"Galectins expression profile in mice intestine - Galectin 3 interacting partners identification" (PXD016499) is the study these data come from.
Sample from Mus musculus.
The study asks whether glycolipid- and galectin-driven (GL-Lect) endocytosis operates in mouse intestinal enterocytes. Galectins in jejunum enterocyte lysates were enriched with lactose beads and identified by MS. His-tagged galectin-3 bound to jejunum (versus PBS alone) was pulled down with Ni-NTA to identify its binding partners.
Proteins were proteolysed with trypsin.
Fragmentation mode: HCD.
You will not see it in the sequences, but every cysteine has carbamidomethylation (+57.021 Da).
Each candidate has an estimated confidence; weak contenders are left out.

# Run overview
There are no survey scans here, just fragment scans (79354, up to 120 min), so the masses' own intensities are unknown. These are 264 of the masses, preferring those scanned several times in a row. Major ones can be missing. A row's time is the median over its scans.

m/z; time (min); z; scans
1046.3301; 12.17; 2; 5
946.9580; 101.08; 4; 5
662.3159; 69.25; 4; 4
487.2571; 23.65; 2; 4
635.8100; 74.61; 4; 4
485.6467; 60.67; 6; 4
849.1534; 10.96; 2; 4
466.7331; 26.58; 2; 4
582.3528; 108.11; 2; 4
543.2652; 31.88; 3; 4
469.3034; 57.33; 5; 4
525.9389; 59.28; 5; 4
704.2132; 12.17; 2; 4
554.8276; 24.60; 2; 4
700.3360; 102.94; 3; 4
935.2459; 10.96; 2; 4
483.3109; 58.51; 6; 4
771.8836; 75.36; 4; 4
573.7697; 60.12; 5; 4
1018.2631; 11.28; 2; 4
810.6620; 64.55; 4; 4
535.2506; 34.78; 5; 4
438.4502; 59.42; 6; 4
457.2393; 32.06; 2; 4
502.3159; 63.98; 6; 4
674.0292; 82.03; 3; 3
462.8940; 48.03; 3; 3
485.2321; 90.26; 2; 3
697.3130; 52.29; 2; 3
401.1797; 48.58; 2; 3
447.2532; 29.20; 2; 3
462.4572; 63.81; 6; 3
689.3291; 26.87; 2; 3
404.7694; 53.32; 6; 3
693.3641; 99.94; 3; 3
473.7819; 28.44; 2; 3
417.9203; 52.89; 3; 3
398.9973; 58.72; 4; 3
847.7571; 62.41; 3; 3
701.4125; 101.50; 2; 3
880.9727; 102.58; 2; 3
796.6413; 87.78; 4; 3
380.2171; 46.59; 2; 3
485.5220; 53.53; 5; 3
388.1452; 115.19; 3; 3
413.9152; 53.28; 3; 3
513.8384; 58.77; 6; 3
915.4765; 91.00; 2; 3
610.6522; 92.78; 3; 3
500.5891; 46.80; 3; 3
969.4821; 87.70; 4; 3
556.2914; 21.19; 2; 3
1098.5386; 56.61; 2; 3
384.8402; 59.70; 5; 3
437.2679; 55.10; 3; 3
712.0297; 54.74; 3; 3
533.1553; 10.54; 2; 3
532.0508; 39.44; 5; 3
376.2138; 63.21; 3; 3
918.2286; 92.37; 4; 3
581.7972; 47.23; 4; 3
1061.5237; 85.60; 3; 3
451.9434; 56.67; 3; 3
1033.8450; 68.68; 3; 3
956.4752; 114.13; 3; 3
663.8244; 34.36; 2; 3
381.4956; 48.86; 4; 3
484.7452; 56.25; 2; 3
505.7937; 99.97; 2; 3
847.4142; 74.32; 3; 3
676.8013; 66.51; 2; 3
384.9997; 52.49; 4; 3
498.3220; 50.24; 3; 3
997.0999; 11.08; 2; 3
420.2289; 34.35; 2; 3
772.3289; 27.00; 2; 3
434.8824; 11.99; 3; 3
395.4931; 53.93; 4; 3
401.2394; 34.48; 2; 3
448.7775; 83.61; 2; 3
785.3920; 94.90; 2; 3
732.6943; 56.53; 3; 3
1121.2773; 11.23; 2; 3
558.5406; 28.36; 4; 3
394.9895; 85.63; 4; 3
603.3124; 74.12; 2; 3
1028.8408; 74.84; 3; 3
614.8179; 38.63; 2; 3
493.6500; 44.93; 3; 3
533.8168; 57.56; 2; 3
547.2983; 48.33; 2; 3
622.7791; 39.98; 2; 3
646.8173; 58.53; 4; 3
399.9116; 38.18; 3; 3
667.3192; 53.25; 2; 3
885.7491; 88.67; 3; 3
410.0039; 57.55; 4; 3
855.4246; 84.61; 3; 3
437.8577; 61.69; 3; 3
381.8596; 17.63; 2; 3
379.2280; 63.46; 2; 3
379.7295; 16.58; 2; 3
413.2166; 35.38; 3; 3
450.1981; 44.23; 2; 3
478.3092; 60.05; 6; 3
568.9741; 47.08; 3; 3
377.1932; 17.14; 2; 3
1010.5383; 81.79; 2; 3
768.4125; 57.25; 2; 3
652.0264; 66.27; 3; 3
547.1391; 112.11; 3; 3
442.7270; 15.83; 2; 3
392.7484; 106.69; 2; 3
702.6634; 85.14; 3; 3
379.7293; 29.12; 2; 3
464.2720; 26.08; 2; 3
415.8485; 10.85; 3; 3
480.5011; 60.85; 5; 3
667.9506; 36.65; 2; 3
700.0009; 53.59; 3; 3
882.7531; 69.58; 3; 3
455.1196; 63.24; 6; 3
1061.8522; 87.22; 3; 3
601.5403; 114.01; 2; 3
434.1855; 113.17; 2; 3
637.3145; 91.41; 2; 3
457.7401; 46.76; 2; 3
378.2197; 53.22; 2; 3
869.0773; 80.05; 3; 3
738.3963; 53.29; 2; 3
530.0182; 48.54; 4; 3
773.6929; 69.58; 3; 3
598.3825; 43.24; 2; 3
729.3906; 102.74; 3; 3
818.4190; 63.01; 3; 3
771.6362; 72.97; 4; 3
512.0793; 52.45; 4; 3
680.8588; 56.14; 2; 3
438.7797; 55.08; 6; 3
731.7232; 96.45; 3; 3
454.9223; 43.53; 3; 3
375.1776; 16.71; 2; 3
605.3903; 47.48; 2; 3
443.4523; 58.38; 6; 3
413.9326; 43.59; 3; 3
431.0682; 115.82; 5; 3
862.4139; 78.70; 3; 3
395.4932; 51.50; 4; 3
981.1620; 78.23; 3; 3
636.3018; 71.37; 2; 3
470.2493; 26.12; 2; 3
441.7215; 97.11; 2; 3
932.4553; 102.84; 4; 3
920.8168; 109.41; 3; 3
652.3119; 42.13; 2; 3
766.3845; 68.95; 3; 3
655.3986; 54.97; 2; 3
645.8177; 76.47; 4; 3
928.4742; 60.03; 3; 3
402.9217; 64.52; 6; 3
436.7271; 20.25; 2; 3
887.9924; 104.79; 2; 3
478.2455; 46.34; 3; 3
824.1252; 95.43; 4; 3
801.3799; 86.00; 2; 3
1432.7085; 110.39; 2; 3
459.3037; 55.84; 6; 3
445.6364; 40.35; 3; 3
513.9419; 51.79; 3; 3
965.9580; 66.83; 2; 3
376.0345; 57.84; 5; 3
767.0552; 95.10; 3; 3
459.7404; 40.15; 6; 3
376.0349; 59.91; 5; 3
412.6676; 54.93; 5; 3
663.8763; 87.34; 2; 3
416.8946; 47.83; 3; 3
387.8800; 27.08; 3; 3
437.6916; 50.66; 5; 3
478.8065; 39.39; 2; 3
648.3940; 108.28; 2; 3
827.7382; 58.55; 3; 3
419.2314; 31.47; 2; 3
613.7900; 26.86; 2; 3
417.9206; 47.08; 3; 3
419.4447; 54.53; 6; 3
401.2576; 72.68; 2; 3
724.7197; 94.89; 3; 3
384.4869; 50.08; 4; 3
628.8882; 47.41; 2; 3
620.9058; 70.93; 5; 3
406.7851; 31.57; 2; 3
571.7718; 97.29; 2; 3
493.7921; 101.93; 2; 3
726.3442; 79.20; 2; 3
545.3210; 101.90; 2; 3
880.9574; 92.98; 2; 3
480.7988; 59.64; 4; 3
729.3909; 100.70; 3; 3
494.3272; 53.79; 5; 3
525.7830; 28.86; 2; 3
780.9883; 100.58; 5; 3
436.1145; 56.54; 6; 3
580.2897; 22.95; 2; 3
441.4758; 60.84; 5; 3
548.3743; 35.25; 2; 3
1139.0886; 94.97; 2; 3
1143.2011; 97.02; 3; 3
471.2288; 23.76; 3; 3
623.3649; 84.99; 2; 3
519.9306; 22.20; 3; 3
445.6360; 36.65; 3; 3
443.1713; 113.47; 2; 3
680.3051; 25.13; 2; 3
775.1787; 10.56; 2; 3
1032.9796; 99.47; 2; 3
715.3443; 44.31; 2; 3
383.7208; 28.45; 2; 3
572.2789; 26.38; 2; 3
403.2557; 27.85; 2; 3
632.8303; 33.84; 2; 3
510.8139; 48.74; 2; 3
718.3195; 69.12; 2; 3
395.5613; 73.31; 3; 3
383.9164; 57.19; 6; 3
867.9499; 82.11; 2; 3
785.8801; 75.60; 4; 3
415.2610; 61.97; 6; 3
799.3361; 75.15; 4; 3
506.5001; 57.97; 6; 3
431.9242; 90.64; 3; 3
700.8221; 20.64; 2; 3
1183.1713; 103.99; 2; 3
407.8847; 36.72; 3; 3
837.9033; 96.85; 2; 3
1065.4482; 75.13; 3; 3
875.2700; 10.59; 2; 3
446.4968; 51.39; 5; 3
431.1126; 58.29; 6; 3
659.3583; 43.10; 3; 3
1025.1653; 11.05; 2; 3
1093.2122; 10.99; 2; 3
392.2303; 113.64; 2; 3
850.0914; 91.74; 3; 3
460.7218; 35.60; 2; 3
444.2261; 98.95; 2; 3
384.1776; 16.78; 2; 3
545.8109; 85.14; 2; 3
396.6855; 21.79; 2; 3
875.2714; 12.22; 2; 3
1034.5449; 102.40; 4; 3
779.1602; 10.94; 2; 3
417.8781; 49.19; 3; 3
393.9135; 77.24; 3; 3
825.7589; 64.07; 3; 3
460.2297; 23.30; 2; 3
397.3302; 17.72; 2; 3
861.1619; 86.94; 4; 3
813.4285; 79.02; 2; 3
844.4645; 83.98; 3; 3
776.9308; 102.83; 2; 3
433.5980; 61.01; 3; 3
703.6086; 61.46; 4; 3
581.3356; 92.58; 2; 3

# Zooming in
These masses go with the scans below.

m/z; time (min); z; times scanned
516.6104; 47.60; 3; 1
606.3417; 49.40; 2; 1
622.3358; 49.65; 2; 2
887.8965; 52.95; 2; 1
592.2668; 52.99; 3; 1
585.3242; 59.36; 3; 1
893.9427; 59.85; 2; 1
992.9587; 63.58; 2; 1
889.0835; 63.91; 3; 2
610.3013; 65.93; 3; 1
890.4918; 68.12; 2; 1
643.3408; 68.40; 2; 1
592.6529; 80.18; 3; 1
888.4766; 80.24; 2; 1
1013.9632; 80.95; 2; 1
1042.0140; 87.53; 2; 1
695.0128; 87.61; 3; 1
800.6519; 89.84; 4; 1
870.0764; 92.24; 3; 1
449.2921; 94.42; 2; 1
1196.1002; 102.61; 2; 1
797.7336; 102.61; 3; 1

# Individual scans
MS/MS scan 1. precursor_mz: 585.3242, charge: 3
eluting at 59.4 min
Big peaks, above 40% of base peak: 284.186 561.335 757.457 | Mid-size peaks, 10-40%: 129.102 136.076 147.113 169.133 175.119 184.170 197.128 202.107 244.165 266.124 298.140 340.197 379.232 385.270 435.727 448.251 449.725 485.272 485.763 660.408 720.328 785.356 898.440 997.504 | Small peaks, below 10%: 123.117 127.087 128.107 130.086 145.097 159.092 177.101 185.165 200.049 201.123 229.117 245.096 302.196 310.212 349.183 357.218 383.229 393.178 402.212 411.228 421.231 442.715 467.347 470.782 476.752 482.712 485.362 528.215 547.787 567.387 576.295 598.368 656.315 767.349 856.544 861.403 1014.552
Interpretation: AGHFDKEIVPVLVSSR
Reliability: 99%
Annotated peaks: 175.119 y1, 266.124 b3, 310.212 int IVP, 349.183 y3, 379.232 y7²⁺, 393.178 b7²⁺, 448.251 y4, 449.725 b8²⁺, 528.215 b5, 547.787 b10²⁺, 561.335 y5, 656.315 b6, 660.408 y6, 757.457 y7, 767.349 b7-H2O, 785.356 b7, 898.440 b8, 997.504 b9

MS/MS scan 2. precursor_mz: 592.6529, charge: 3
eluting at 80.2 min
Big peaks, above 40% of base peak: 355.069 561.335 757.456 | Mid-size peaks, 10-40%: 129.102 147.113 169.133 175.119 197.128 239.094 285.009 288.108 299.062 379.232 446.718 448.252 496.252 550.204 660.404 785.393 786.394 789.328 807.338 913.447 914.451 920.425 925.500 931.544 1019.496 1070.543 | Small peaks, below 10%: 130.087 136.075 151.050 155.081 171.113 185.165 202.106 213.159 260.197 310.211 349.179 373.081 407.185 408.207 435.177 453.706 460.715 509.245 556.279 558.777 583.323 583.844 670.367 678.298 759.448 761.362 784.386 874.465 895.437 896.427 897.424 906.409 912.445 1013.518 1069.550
Interpretation: unknown

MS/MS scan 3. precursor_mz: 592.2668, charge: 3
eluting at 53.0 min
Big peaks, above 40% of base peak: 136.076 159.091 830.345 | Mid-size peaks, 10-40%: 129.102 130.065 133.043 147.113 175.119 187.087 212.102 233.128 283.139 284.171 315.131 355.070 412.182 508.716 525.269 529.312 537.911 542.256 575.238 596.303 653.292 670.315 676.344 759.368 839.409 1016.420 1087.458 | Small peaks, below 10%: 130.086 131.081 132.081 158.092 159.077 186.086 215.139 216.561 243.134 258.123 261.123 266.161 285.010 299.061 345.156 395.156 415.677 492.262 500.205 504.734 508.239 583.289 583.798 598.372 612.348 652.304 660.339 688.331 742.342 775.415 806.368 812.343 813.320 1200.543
Interpretation: YPNAELAWCQEEHK
Reliability: 99%
Annotated peaks: 129.102 y1-H2O, 130.086 y1-NH3, 133.043 imm(C(cam)), 136.076 imm(Y), 147.113 y1, 158.092 int NA-CO, 159.091 imm(W), 186.086 int NA, 212.102 int PN, 215.139 int EL-CO, 233.128 a2, 243.134 int EL, 258.123 int AW, 261.123 b2, 266.161 y2-H2O, 283.139 int PNA, 284.171 y2, 315.131 int NAE, 412.182 int PNAE, 415.677 y6²⁺, 500.205 y7-NH3²⁺, 508.716 y7²⁺, 525.269 int PNAEL, 537.911 y13³⁺, 542.256 y4, 596.303 int PNAELA, 652.304 y5-H2O, 653.292 y5-NH3, 660.339 a6, 670.315 y5, 688.331 b6, 742.342 b7-NH3, 759.368 b7, 806.368 y13²⁺, 812.343 y6-H2O, 813.320 y6-NH3, 830.345 y6, 1016.420 y7, 1087.458 y8, 1200.543 y9

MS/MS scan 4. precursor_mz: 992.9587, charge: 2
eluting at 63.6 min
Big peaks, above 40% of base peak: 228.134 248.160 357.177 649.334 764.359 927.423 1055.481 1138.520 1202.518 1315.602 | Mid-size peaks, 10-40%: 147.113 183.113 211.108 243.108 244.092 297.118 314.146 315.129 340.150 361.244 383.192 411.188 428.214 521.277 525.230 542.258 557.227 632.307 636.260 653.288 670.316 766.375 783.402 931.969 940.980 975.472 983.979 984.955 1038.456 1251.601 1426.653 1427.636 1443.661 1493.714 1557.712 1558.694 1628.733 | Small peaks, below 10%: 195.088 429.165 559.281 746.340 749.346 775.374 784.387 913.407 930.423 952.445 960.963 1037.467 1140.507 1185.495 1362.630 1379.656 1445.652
Interpretation: INEANQLM(ox)QYDQCLTK
Reliability: 99%
Annotated peaks: 147.113 y1, 211.108 b2-NH3, 228.134 b2, 243.108 int NQ, 244.092 int NE, 248.160 y2, 297.118 int NEA-H2O, 314.146 int ANQ, 315.129 int NEA, 340.150 b3-NH3, 357.177 b3, 361.244 y3, 411.188 b4-NH3, 428.214 b4, 521.277 y4, 525.230 b5-NH3, 542.258 b5, 632.307 y5-NH3, 649.334 y5, 653.288 b6-NH3, 670.316 b6, 764.359 y6, 766.375 b7-NH3, 783.402 b7, 913.407 b8-NH3, 927.423 y7, 960.963 precursor-CH4SO²⁺, 1037.467 y8-H2O, 1038.456 y8-NH3, 1055.481 y8, 1138.520 y9-CH4SO, 1185.495 y9-NH3, 1202.518 y9, 1251.601 y10-CH4SO, 1315.602 y10, 1379.656 y11-CH4SO, 1443.661 y11, 1493.714 y12-CH4SO, 1557.712 y12, 1628.733 y13

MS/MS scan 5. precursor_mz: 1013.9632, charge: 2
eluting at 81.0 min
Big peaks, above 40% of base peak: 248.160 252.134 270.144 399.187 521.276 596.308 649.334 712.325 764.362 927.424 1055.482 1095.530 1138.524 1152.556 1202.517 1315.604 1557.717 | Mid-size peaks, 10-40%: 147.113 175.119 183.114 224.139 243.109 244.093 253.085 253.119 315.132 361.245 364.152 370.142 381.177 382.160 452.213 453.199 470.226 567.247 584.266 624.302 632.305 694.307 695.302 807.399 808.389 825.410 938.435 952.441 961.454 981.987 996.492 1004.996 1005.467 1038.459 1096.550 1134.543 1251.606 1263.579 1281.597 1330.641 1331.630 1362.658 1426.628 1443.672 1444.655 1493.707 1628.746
Interpretation: unassigned

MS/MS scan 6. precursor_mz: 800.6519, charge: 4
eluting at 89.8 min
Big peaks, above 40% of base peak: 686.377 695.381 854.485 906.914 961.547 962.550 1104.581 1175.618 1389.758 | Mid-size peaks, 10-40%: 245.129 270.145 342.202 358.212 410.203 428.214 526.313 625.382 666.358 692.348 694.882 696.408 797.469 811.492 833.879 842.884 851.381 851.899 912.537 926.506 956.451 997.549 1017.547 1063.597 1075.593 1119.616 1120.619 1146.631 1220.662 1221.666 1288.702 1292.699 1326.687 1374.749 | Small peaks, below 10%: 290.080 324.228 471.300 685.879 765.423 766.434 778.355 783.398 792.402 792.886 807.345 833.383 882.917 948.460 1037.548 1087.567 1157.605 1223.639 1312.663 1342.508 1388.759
Interpretation: FPIIVSQDCGHEETAQVIASYGTAVTHIR
Reliability: 99%
Annotated peaks: 245.129 b2, 324.228 int PII, 358.212 b3, 471.300 b4, 526.313 y4, 625.382 y5, 685.879 y13-NH3²⁺, 696.408 y6, 797.469 y7, 833.879 b15-H2O²⁺, 842.884 b15²⁺, 854.485 y8, 906.914 b16²⁺, 956.451 b17²⁺, 1017.547 y9, 1104.581 y10, 1157.605 y11-H2O, 1175.618 y11, 1288.702 y12

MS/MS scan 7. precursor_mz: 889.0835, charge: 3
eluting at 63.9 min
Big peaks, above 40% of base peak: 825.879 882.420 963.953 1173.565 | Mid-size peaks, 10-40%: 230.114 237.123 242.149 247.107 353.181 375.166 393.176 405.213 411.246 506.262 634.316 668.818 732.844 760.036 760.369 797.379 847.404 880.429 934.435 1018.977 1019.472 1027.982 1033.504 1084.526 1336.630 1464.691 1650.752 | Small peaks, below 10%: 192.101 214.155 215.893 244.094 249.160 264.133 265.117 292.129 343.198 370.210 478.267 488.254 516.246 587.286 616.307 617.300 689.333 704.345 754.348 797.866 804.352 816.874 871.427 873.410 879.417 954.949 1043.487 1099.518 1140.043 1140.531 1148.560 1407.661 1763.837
Interpretation: unknown

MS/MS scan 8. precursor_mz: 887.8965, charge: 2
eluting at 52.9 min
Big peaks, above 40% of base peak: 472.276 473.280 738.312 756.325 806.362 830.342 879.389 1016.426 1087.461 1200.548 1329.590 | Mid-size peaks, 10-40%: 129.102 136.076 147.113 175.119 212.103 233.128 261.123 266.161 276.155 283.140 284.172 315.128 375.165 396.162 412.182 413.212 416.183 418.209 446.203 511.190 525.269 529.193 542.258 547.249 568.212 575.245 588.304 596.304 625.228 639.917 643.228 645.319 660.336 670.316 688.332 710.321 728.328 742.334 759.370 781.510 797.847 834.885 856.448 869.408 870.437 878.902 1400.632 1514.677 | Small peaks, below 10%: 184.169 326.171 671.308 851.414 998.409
The same neutral mass as scan 3, in a different charge state and at about the same time. The peaks in common include scan 3's y2, y4, y5, y6, y7, y8, y9 and y13²⁺.
Interpretation: YPNAELAWCQEEHK
Reliability: 99%
Annotated peaks: 129.102 y1-H2O, 136.076 imm(Y), 147.113 y1, 212.103 int PN, 233.128 a2, 261.123 b2, 266.161 y2-H2O, 283.140 int PNA, 284.172 y2, 315.128 int NAE, 375.165 b3, 412.182 int PNAE, 413.212 y3, 418.209 a4, 446.203 b4, 525.269 int PNAEL, 542.258 y4, 547.249 a5, 575.245 b5, 596.304 int PNAELA, 660.336 a6, 670.316 y5, 671.308 b6-NH3, 688.332 b6, 742.334 b7-NH3, 759.370 b7, 797.847 y13-NH3²⁺, 806.362 y13²⁺, 830.342 y6, 878.902 precursor-H2O²⁺, 879.389 precursor-NH3²⁺, 998.409 y7-H2O, 1016.426 y7, 1087.461 y8, 1200.548 y9, 1329.590 y10, 1400.632 y11, 1514.677 y12

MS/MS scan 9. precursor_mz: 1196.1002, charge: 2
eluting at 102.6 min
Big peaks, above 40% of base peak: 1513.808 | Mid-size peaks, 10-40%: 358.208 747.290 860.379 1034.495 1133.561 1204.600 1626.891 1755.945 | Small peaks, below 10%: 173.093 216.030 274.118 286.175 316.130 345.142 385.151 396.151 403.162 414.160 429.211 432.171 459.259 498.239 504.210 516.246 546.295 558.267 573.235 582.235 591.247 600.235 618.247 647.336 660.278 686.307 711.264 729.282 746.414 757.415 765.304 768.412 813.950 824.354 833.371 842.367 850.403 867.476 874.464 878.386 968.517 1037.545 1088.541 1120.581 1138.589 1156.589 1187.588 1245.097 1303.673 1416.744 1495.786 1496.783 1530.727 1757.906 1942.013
Interpretation: SSSTSWELPLVAVCQVTSTPNK
Reliability: 99%
Annotated peaks: 274.118 int SW, 316.130 int WE, 345.142 b4-H2O, 358.208 y3, 385.151 int SWE-H2O, 403.162 int SWE, 429.211 int WEL, 432.171 b5-H2O, 459.259 y4, 504.210 int TSWE, 516.246 int SWEL, 546.295 y5, 618.247 b6-H2O, 647.336 y6, 746.414 y7, 747.290 b7-H2O, 757.415 y14²⁺, 765.304 b7, 813.950 y15²⁺, 860.379 b8-H2O, 874.464 y8, 878.386 b8, 1034.495 y9, 1088.541 b10, 1133.561 y10, 1187.588 b11, 1204.600 y11, 1303.673 y12, 1416.744 y13, 1495.786 y14-H2O, 1496.783 y14-NH3, 1513.808 y14, 1626.891 y15, 1755.945 y16, 1942.013 y17

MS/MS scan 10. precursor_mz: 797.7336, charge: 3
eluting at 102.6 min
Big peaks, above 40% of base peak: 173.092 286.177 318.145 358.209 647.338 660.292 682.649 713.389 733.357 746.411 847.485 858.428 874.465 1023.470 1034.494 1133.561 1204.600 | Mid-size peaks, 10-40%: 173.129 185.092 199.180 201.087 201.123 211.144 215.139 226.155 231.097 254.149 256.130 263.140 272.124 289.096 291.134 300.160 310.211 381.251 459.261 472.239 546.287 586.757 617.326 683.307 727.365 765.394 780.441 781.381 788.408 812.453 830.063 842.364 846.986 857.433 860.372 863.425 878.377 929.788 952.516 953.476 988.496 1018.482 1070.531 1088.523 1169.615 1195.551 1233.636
Same neutral mass as scan 9, in a different charge state and at about the same time. Recurring here: that scan's y4, y5, y6, y7, y8, y9, y10 and y11.
Interpretation: SSSTSWELPLVAVCQVTSTPNK
Reliability: 99%
Annotated peaks: 310.211 int PLV, 358.209 y3, 381.251 int PLVA, 459.261 y4, 546.287 y5, 647.338 y6, 746.411 y7, 857.433 y8-NH3, 860.372 b8-H2O, 874.465 y8, 1034.494 y9, 1088.523 b10, 1133.561 y10, 1204.600 y11

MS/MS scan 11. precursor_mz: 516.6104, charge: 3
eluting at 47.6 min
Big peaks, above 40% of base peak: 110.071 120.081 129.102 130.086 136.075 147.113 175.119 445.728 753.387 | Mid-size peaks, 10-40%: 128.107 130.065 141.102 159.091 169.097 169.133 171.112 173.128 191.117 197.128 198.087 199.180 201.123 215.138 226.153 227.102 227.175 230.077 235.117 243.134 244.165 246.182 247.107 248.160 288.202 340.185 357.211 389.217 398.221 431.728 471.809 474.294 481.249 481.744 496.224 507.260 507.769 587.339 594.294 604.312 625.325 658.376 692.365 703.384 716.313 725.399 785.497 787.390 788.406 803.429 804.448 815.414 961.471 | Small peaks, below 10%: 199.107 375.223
Interpretation: (+26)-VDRLDGAHAPELTK
Reliability: 50%
Could also be: another sequence or form, 50%
Annotated peaks: 110.071 imm(H), 129.102 y1-H2O, 130.086 y1-NH3, 147.113 y1, 248.160 y2, 340.185 int PEL, 389.217 y7-H2O²⁺, 398.221 y7²⁺, 445.728 b8²⁺, 481.249 b9²⁺, 587.339 y5, 594.294 b11²⁺, 625.325 b5, 658.376 y6, 753.387 b7

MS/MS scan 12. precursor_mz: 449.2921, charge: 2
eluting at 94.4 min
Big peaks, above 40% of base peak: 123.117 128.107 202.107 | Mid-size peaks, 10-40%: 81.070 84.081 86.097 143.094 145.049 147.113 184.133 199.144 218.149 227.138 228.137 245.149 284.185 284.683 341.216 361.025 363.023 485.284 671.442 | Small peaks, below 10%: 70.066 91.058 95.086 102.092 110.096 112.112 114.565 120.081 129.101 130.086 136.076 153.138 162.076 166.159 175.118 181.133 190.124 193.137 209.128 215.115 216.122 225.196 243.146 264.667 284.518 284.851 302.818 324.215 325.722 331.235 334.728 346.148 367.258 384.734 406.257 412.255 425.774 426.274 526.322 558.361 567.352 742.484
Interpretation: (ac)-LAINLLAK
Reliability: 70%
Could also be: another sequence or form, 30%
Annotated peaks: 84.081 imm(K-NH3), 86.097 imm(L/I), 128.107 a1, 129.101 y1-H2O, 130.086 y1-NH3, 147.113 y1, 199.144 a2, 209.128 b2-H2O, 218.149 y2, 227.138 b2, 331.235 y3, 341.216 int INL, 412.255 int AINL, 558.361 y5, 567.352 b5, 671.442 y6, 742.484 y7

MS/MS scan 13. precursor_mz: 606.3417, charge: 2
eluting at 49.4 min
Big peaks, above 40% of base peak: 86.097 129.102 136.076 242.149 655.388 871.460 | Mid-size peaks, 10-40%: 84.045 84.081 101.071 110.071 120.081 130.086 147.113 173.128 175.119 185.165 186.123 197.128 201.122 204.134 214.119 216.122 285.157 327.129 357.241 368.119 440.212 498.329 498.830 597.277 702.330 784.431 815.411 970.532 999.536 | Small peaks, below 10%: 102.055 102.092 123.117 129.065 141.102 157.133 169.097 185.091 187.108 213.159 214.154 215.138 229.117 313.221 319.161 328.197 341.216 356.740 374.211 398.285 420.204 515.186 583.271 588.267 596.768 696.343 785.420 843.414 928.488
Interpretation: GAIVSEPAIQAR
Reliability: 99%
Annotated peaks: 84.045 imm(E-H2O), 86.097 imm(L/I), 101.071 a2, 102.055 imm(E), 129.065 b2, 175.119 y1, 214.154 a3, 242.149 b3, 313.221 a4, 328.197 y6²⁺, 341.216 b4, 374.211 y3, 655.388 y6, 784.431 y7, 871.460 y8, 970.532 y9

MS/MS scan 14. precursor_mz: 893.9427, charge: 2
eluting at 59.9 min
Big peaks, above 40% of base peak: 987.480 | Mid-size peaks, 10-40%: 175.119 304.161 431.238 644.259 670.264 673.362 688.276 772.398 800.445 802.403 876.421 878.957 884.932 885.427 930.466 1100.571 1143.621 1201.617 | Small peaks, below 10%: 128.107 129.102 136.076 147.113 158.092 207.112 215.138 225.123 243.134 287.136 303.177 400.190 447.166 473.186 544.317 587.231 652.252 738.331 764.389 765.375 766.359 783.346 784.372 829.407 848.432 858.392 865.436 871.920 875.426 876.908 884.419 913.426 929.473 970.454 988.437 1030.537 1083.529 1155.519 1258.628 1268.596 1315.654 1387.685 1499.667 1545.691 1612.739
Interpretation: AGDREDITEPAICALR
Reliability: 99%
Annotated peaks: 158.092 y1-NH3, 175.119 y1, 400.190 b4, 644.259 b6, 772.398 y13²⁺, 800.445 y7, 858.392 b8, 884.932 precursor-H2O²⁺, 885.427 precursor-NH3²⁺, 929.473 y8, 1030.537 y9, 1143.621 y10, 1155.519 b11, 1258.628 y11, 1268.596 b12, 1387.685 y12, 1499.667 b14, 1612.739 b15

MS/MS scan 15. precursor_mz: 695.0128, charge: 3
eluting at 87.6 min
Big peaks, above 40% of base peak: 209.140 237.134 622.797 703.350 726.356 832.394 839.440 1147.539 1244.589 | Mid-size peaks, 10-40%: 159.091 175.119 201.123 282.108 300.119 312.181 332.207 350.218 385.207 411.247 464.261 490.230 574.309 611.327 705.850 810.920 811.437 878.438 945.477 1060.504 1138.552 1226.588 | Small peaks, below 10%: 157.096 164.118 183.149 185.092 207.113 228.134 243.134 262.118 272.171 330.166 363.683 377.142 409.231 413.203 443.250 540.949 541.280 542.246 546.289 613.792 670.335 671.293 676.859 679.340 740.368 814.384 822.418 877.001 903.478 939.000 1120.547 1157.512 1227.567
Interpretation: HVINFDLPSDIEEYVHR
Reliability: 99%
Annotated peaks: 157.096 int PS-CO, 175.119 y1, 185.092 int PS, 209.140 a2, 228.134 int IN, 237.134 b2, 243.134 int IE, 262.118 int NF, 282.108 int PSD-H2O, 300.119 int PSD, 312.181 y2, 332.207 b3-H2O, 350.218 b3, 363.683 b6²⁺, 377.142 int NFD, 411.247 y3, 413.203 int DLPS, 464.261 b4, 490.230 int INFD, 542.246 int PSDIE, 574.309 y4, 611.327 b5, 613.792 y10-H2O²⁺, 622.797 y10²⁺, 670.335 y11-H2O²⁺, 679.340 y11²⁺, 703.350 y5, 726.356 b6, 814.384 y6-H2O, 822.418 b7-NH3, 832.394 y6, 839.440 b7, 945.477 y7, 1060.504 y8, 1120.547 b10-H2O, 1138.552 b10, 1147.539 y9, 1226.588 y10-H2O, 1227.567 y10-NH3, 1244.589 y10

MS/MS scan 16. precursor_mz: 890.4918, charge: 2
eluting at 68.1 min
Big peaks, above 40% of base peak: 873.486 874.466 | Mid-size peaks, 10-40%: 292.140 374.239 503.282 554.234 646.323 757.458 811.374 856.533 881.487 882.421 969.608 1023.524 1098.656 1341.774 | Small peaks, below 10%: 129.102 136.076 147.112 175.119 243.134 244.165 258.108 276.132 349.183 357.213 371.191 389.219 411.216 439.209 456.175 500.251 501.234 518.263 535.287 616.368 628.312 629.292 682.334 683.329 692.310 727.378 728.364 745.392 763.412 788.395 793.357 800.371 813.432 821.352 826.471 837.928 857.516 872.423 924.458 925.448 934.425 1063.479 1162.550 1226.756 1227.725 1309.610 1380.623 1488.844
Against scan 1, the neutral mass is about 26.02 Da heavier. Shared peaks include that scan's y1, y3 and y7. Shifted by that mass: that scan's b3 to 292.140, b5 to 554.234, b6 to 682.334, b7 to 811.374, b8 to 924.458.
Interpretation: (+26)-AGHFDKEIVPVLVSSR
Reliability: 80%
Could also be: another sequence or form, 20%
Annotated peaks: 175.119 y1, 292.140 b3, 349.183 y3, 411.216 a4, 439.209 b4, 554.234 b5, 682.334 b6, 757.458 y7, 793.357 b7-H2O, 811.374 b7, 856.533 y8, 881.487 precursor-H2O²⁺, 924.458 b8, 969.608 y9, 1023.524 b9, 1098.656 y10, 1226.756 y11, 1341.774 y12, 1488.844 y13

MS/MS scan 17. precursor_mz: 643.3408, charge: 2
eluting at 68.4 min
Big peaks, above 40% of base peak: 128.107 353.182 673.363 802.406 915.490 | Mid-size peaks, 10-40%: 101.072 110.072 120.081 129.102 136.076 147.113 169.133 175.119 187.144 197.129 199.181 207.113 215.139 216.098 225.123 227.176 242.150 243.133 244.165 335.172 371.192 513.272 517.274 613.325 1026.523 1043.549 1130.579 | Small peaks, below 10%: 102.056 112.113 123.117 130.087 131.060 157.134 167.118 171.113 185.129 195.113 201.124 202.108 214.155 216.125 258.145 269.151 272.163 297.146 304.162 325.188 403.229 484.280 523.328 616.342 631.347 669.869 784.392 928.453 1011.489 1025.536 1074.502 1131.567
Interpretation: (ac)-LSQLEGVNVER
Reliability: 90%
Annotated peaks: 101.072 imm(Q), 102.056 imm(E), 128.107 a1, 175.119 y1, 214.155 int QL-CO, 215.139 a2, 216.098 int SQ, 225.123 b2-H2O, 242.150 int QL, 243.133 b2, 304.162 y2, 353.182 b3-H2O, 371.192 b3, 403.229 y3, 484.280 b4, 513.272 y9-H2O²⁺, 517.274 y4, 613.325 b5, 616.342 y5, 673.363 y6, 784.392 y7-H2O, 802.406 y7, 915.490 y8, 1025.536 y9-H2O, 1026.523 y9-NH3, 1043.549 y9, 1130.579 y10

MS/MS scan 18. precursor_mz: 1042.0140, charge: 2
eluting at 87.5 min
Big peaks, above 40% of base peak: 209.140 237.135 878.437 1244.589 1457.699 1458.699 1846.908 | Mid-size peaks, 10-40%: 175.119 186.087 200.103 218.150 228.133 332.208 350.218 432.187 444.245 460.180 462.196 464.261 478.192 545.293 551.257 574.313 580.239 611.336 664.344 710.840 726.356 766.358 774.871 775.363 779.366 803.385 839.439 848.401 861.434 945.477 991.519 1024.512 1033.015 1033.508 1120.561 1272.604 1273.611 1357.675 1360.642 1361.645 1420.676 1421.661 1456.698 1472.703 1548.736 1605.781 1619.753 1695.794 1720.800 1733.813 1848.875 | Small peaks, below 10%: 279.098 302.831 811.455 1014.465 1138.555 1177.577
The same neutral mass as scan 15, in a different charge state and at about the same time. Shared peaks include that scan's b4, b6, b7, b10, y1, y4, y7 and y10.
Interpretation: HVINFDLPSDIEEYVHR
Reliability: 99%
Annotated peaks: 175.119 y1, 209.140 a2, 228.133 int IN, 237.135 b2, 332.208 b3-H2O, 350.218 b3, 464.261 b4, 574.313 y4, 726.356 b6, 839.439 b7, 945.477 y7, 1033.015 precursor-H2O²⁺, 1033.508 precursor-NH3²⁺, 1138.555 b10, 1244.589 y10, 1357.675 y11, 1472.703 y12, 1733.813 y14, 1846.908 y15

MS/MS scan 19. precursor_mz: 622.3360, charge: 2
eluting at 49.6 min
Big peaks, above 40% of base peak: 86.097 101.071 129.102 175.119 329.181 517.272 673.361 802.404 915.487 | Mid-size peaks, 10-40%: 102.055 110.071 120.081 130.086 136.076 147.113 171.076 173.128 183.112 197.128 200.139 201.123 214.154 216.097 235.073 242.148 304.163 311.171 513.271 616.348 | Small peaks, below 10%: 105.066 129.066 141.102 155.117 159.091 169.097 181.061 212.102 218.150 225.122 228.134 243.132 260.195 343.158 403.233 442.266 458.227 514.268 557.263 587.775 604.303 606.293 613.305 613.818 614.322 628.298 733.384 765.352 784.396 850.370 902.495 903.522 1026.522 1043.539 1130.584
Compared with scan 17, the neutral mass is about 42.01 Da lighter. Shared peaks include scan 17's y2, y3, y4, y6, y7, y8, y9 and y10. Moved by the same mass: that scan's b2 to 201.123, b3 to 329.181, b4 to 442.266.
Interpretation: LSQLEGVNVER
Reliability: 99%
Annotated peaks: 86.097 imm(L/I), 101.071 imm(Q), 102.055 imm(E), 173.128 a2, 175.119 y1, 183.112 b2-H2O, 201.123 b2, 214.154 int QL-CO, 216.097 int SQ, 225.122 int LE-H2O, 242.148 int QL, 243.132 int LE, 304.163 y2, 311.171 b3-H2O, 329.181 b3, 403.233 y3, 442.266 b4, 458.227 int SQLE, 513.271 y9-H2O²⁺, 517.272 y4, 613.818 precursor-NH3²⁺, 614.322 precursor-NH3²⁺ iso1, 673.361 y6, 784.396 y7-H2O, 802.404 y7, 915.487 y8, 1026.522 y9-NH3, 1043.539 y9, 1130.584 y10

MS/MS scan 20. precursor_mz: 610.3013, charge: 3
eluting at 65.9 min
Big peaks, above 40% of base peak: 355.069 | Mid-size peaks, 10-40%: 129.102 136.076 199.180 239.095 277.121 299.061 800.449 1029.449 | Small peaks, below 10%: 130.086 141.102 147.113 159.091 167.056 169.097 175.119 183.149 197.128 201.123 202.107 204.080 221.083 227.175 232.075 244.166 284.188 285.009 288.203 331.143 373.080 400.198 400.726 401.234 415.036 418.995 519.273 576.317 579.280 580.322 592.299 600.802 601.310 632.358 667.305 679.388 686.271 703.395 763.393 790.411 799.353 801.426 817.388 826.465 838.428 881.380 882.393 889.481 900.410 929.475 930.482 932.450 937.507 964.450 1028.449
Compared with scan 14, the neutral mass is about 42.01 Da heavier. Shared peaks include that scan's y1, y7 and y8. Shifted by that mass: scan 14's b6 to 686.271, b8 to 900.410.
Interpretation: (ac)-AGDREDITEPAICALR
Reliability: 70%
Could also be: another sequence or form, 30%
Annotated peaks: 175.119 y1, 277.121 b5-H2O²⁺, 288.203 y2, 400.726 y7²⁺, 519.273 y4, 632.358 y5, 686.271 b6, 703.395 y6, 763.393 y13-H2O²⁺, 799.353 b7, 800.449 y7, 882.393 b8-H2O, 900.410 b8, 929.475 y8, 1029.449 b9

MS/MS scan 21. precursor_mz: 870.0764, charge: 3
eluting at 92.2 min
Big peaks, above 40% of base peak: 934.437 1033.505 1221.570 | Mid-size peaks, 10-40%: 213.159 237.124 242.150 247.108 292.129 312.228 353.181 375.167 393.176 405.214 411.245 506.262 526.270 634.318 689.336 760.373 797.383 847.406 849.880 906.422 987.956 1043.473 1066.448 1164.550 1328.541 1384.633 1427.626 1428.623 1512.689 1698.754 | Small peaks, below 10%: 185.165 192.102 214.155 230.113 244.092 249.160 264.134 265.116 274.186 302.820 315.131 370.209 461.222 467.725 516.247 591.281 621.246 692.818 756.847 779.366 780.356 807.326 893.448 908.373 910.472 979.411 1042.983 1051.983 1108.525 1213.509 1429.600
Interpretation: YTQLQYIGEGAYGMVSSAYDHVR
Reliability: 99%
Annotated peaks: 214.155 int QL-CO, 230.113 int TQ, 237.124 a2, 242.150 int QL, 244.092 int GEG, 247.108 b2-H2O, 264.134 int QY-CO, 265.116 b2, 274.186 y2, 292.129 int QY, 315.131 int GEGA, 370.209 int QLQ, 375.167 b3-H2O, 393.176 b3, 405.214 int LQY, 411.245 y3, 467.725 y8²⁺, 506.262 b4, 526.270 y4, 634.318 b5, 689.336 y5, 692.818 y12²⁺, 756.847 y14²⁺, 760.373 y6, 779.366 b6-H2O, 780.356 b6-NH3, 797.383 b6, 847.406 y7, 849.880 y16²⁺, 893.448 b7-NH3, 906.422 y17²⁺, 910.472 b7, 934.437 y8, 987.956 y18²⁺, 1033.505 y9, 1042.983 y19-H2O²⁺, 1043.473 y19-NH3²⁺, 1051.983 y19²⁺, 1108.525 y20²⁺, 1164.550 y10, 1221.570 y11, 1384.633 y12, 1512.689 y14, 1698.754 y16
Probably mixed in: LVVVDFSATWCGPCK (2+), giving 213.159 b2, 312.228 b3, 621.246 y5, 807.326 y6, 908.373 y7, 979.411 y8, 1066.448 y9, 1213.509 y10, 1328.541 y11

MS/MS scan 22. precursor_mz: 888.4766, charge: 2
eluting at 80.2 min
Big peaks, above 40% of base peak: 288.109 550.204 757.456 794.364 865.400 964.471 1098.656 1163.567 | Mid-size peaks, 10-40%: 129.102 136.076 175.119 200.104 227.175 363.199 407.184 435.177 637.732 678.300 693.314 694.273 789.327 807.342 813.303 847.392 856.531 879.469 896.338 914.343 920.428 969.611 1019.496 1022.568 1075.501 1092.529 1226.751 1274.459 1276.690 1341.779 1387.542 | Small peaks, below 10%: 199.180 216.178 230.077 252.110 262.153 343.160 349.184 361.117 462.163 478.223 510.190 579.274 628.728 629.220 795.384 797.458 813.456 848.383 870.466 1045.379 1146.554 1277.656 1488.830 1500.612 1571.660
Interpretation: unknown

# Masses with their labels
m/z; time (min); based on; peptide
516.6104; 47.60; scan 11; (+26)-VDRLDGAHAPELTK (only a guess)
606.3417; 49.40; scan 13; GAIVSEPAIQAR
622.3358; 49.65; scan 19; LSQLEGVNVER
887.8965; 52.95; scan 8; YPNAELAWCQEEHK
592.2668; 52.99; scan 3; YPNAELAWCQEEHK
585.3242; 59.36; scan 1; AGHFDKEIVPVLVSSR
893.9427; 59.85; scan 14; AGDREDITEPAICALR
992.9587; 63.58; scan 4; INEANQLM(ox)QYDQCLTK
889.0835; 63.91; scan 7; no label
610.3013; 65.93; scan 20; (ac)-AGDREDITEPAICALR (uncertain)
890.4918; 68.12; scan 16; (+26)-AGHFDKEIVPVLVSSR (uncertain)
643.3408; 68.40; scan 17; (ac)-LSQLEGVNVER
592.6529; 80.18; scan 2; no label
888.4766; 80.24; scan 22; no label
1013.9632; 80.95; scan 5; no label
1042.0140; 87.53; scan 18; HVINFDLPSDIEEYVHR
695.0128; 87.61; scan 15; HVINFDLPSDIEEYVHR
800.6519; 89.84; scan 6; FPIIVSQDCGHEETAQVIASYGTAVTHIR
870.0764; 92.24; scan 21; YTQLQYIGEGAYGMVSSAYDHVR
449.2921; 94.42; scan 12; (ac)-LAINLLAK (uncertain)
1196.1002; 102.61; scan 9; SSSTSWELPLVAVCQVTSTPNK
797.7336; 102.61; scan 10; SSSTSWELPLVAVCQVTSTPNK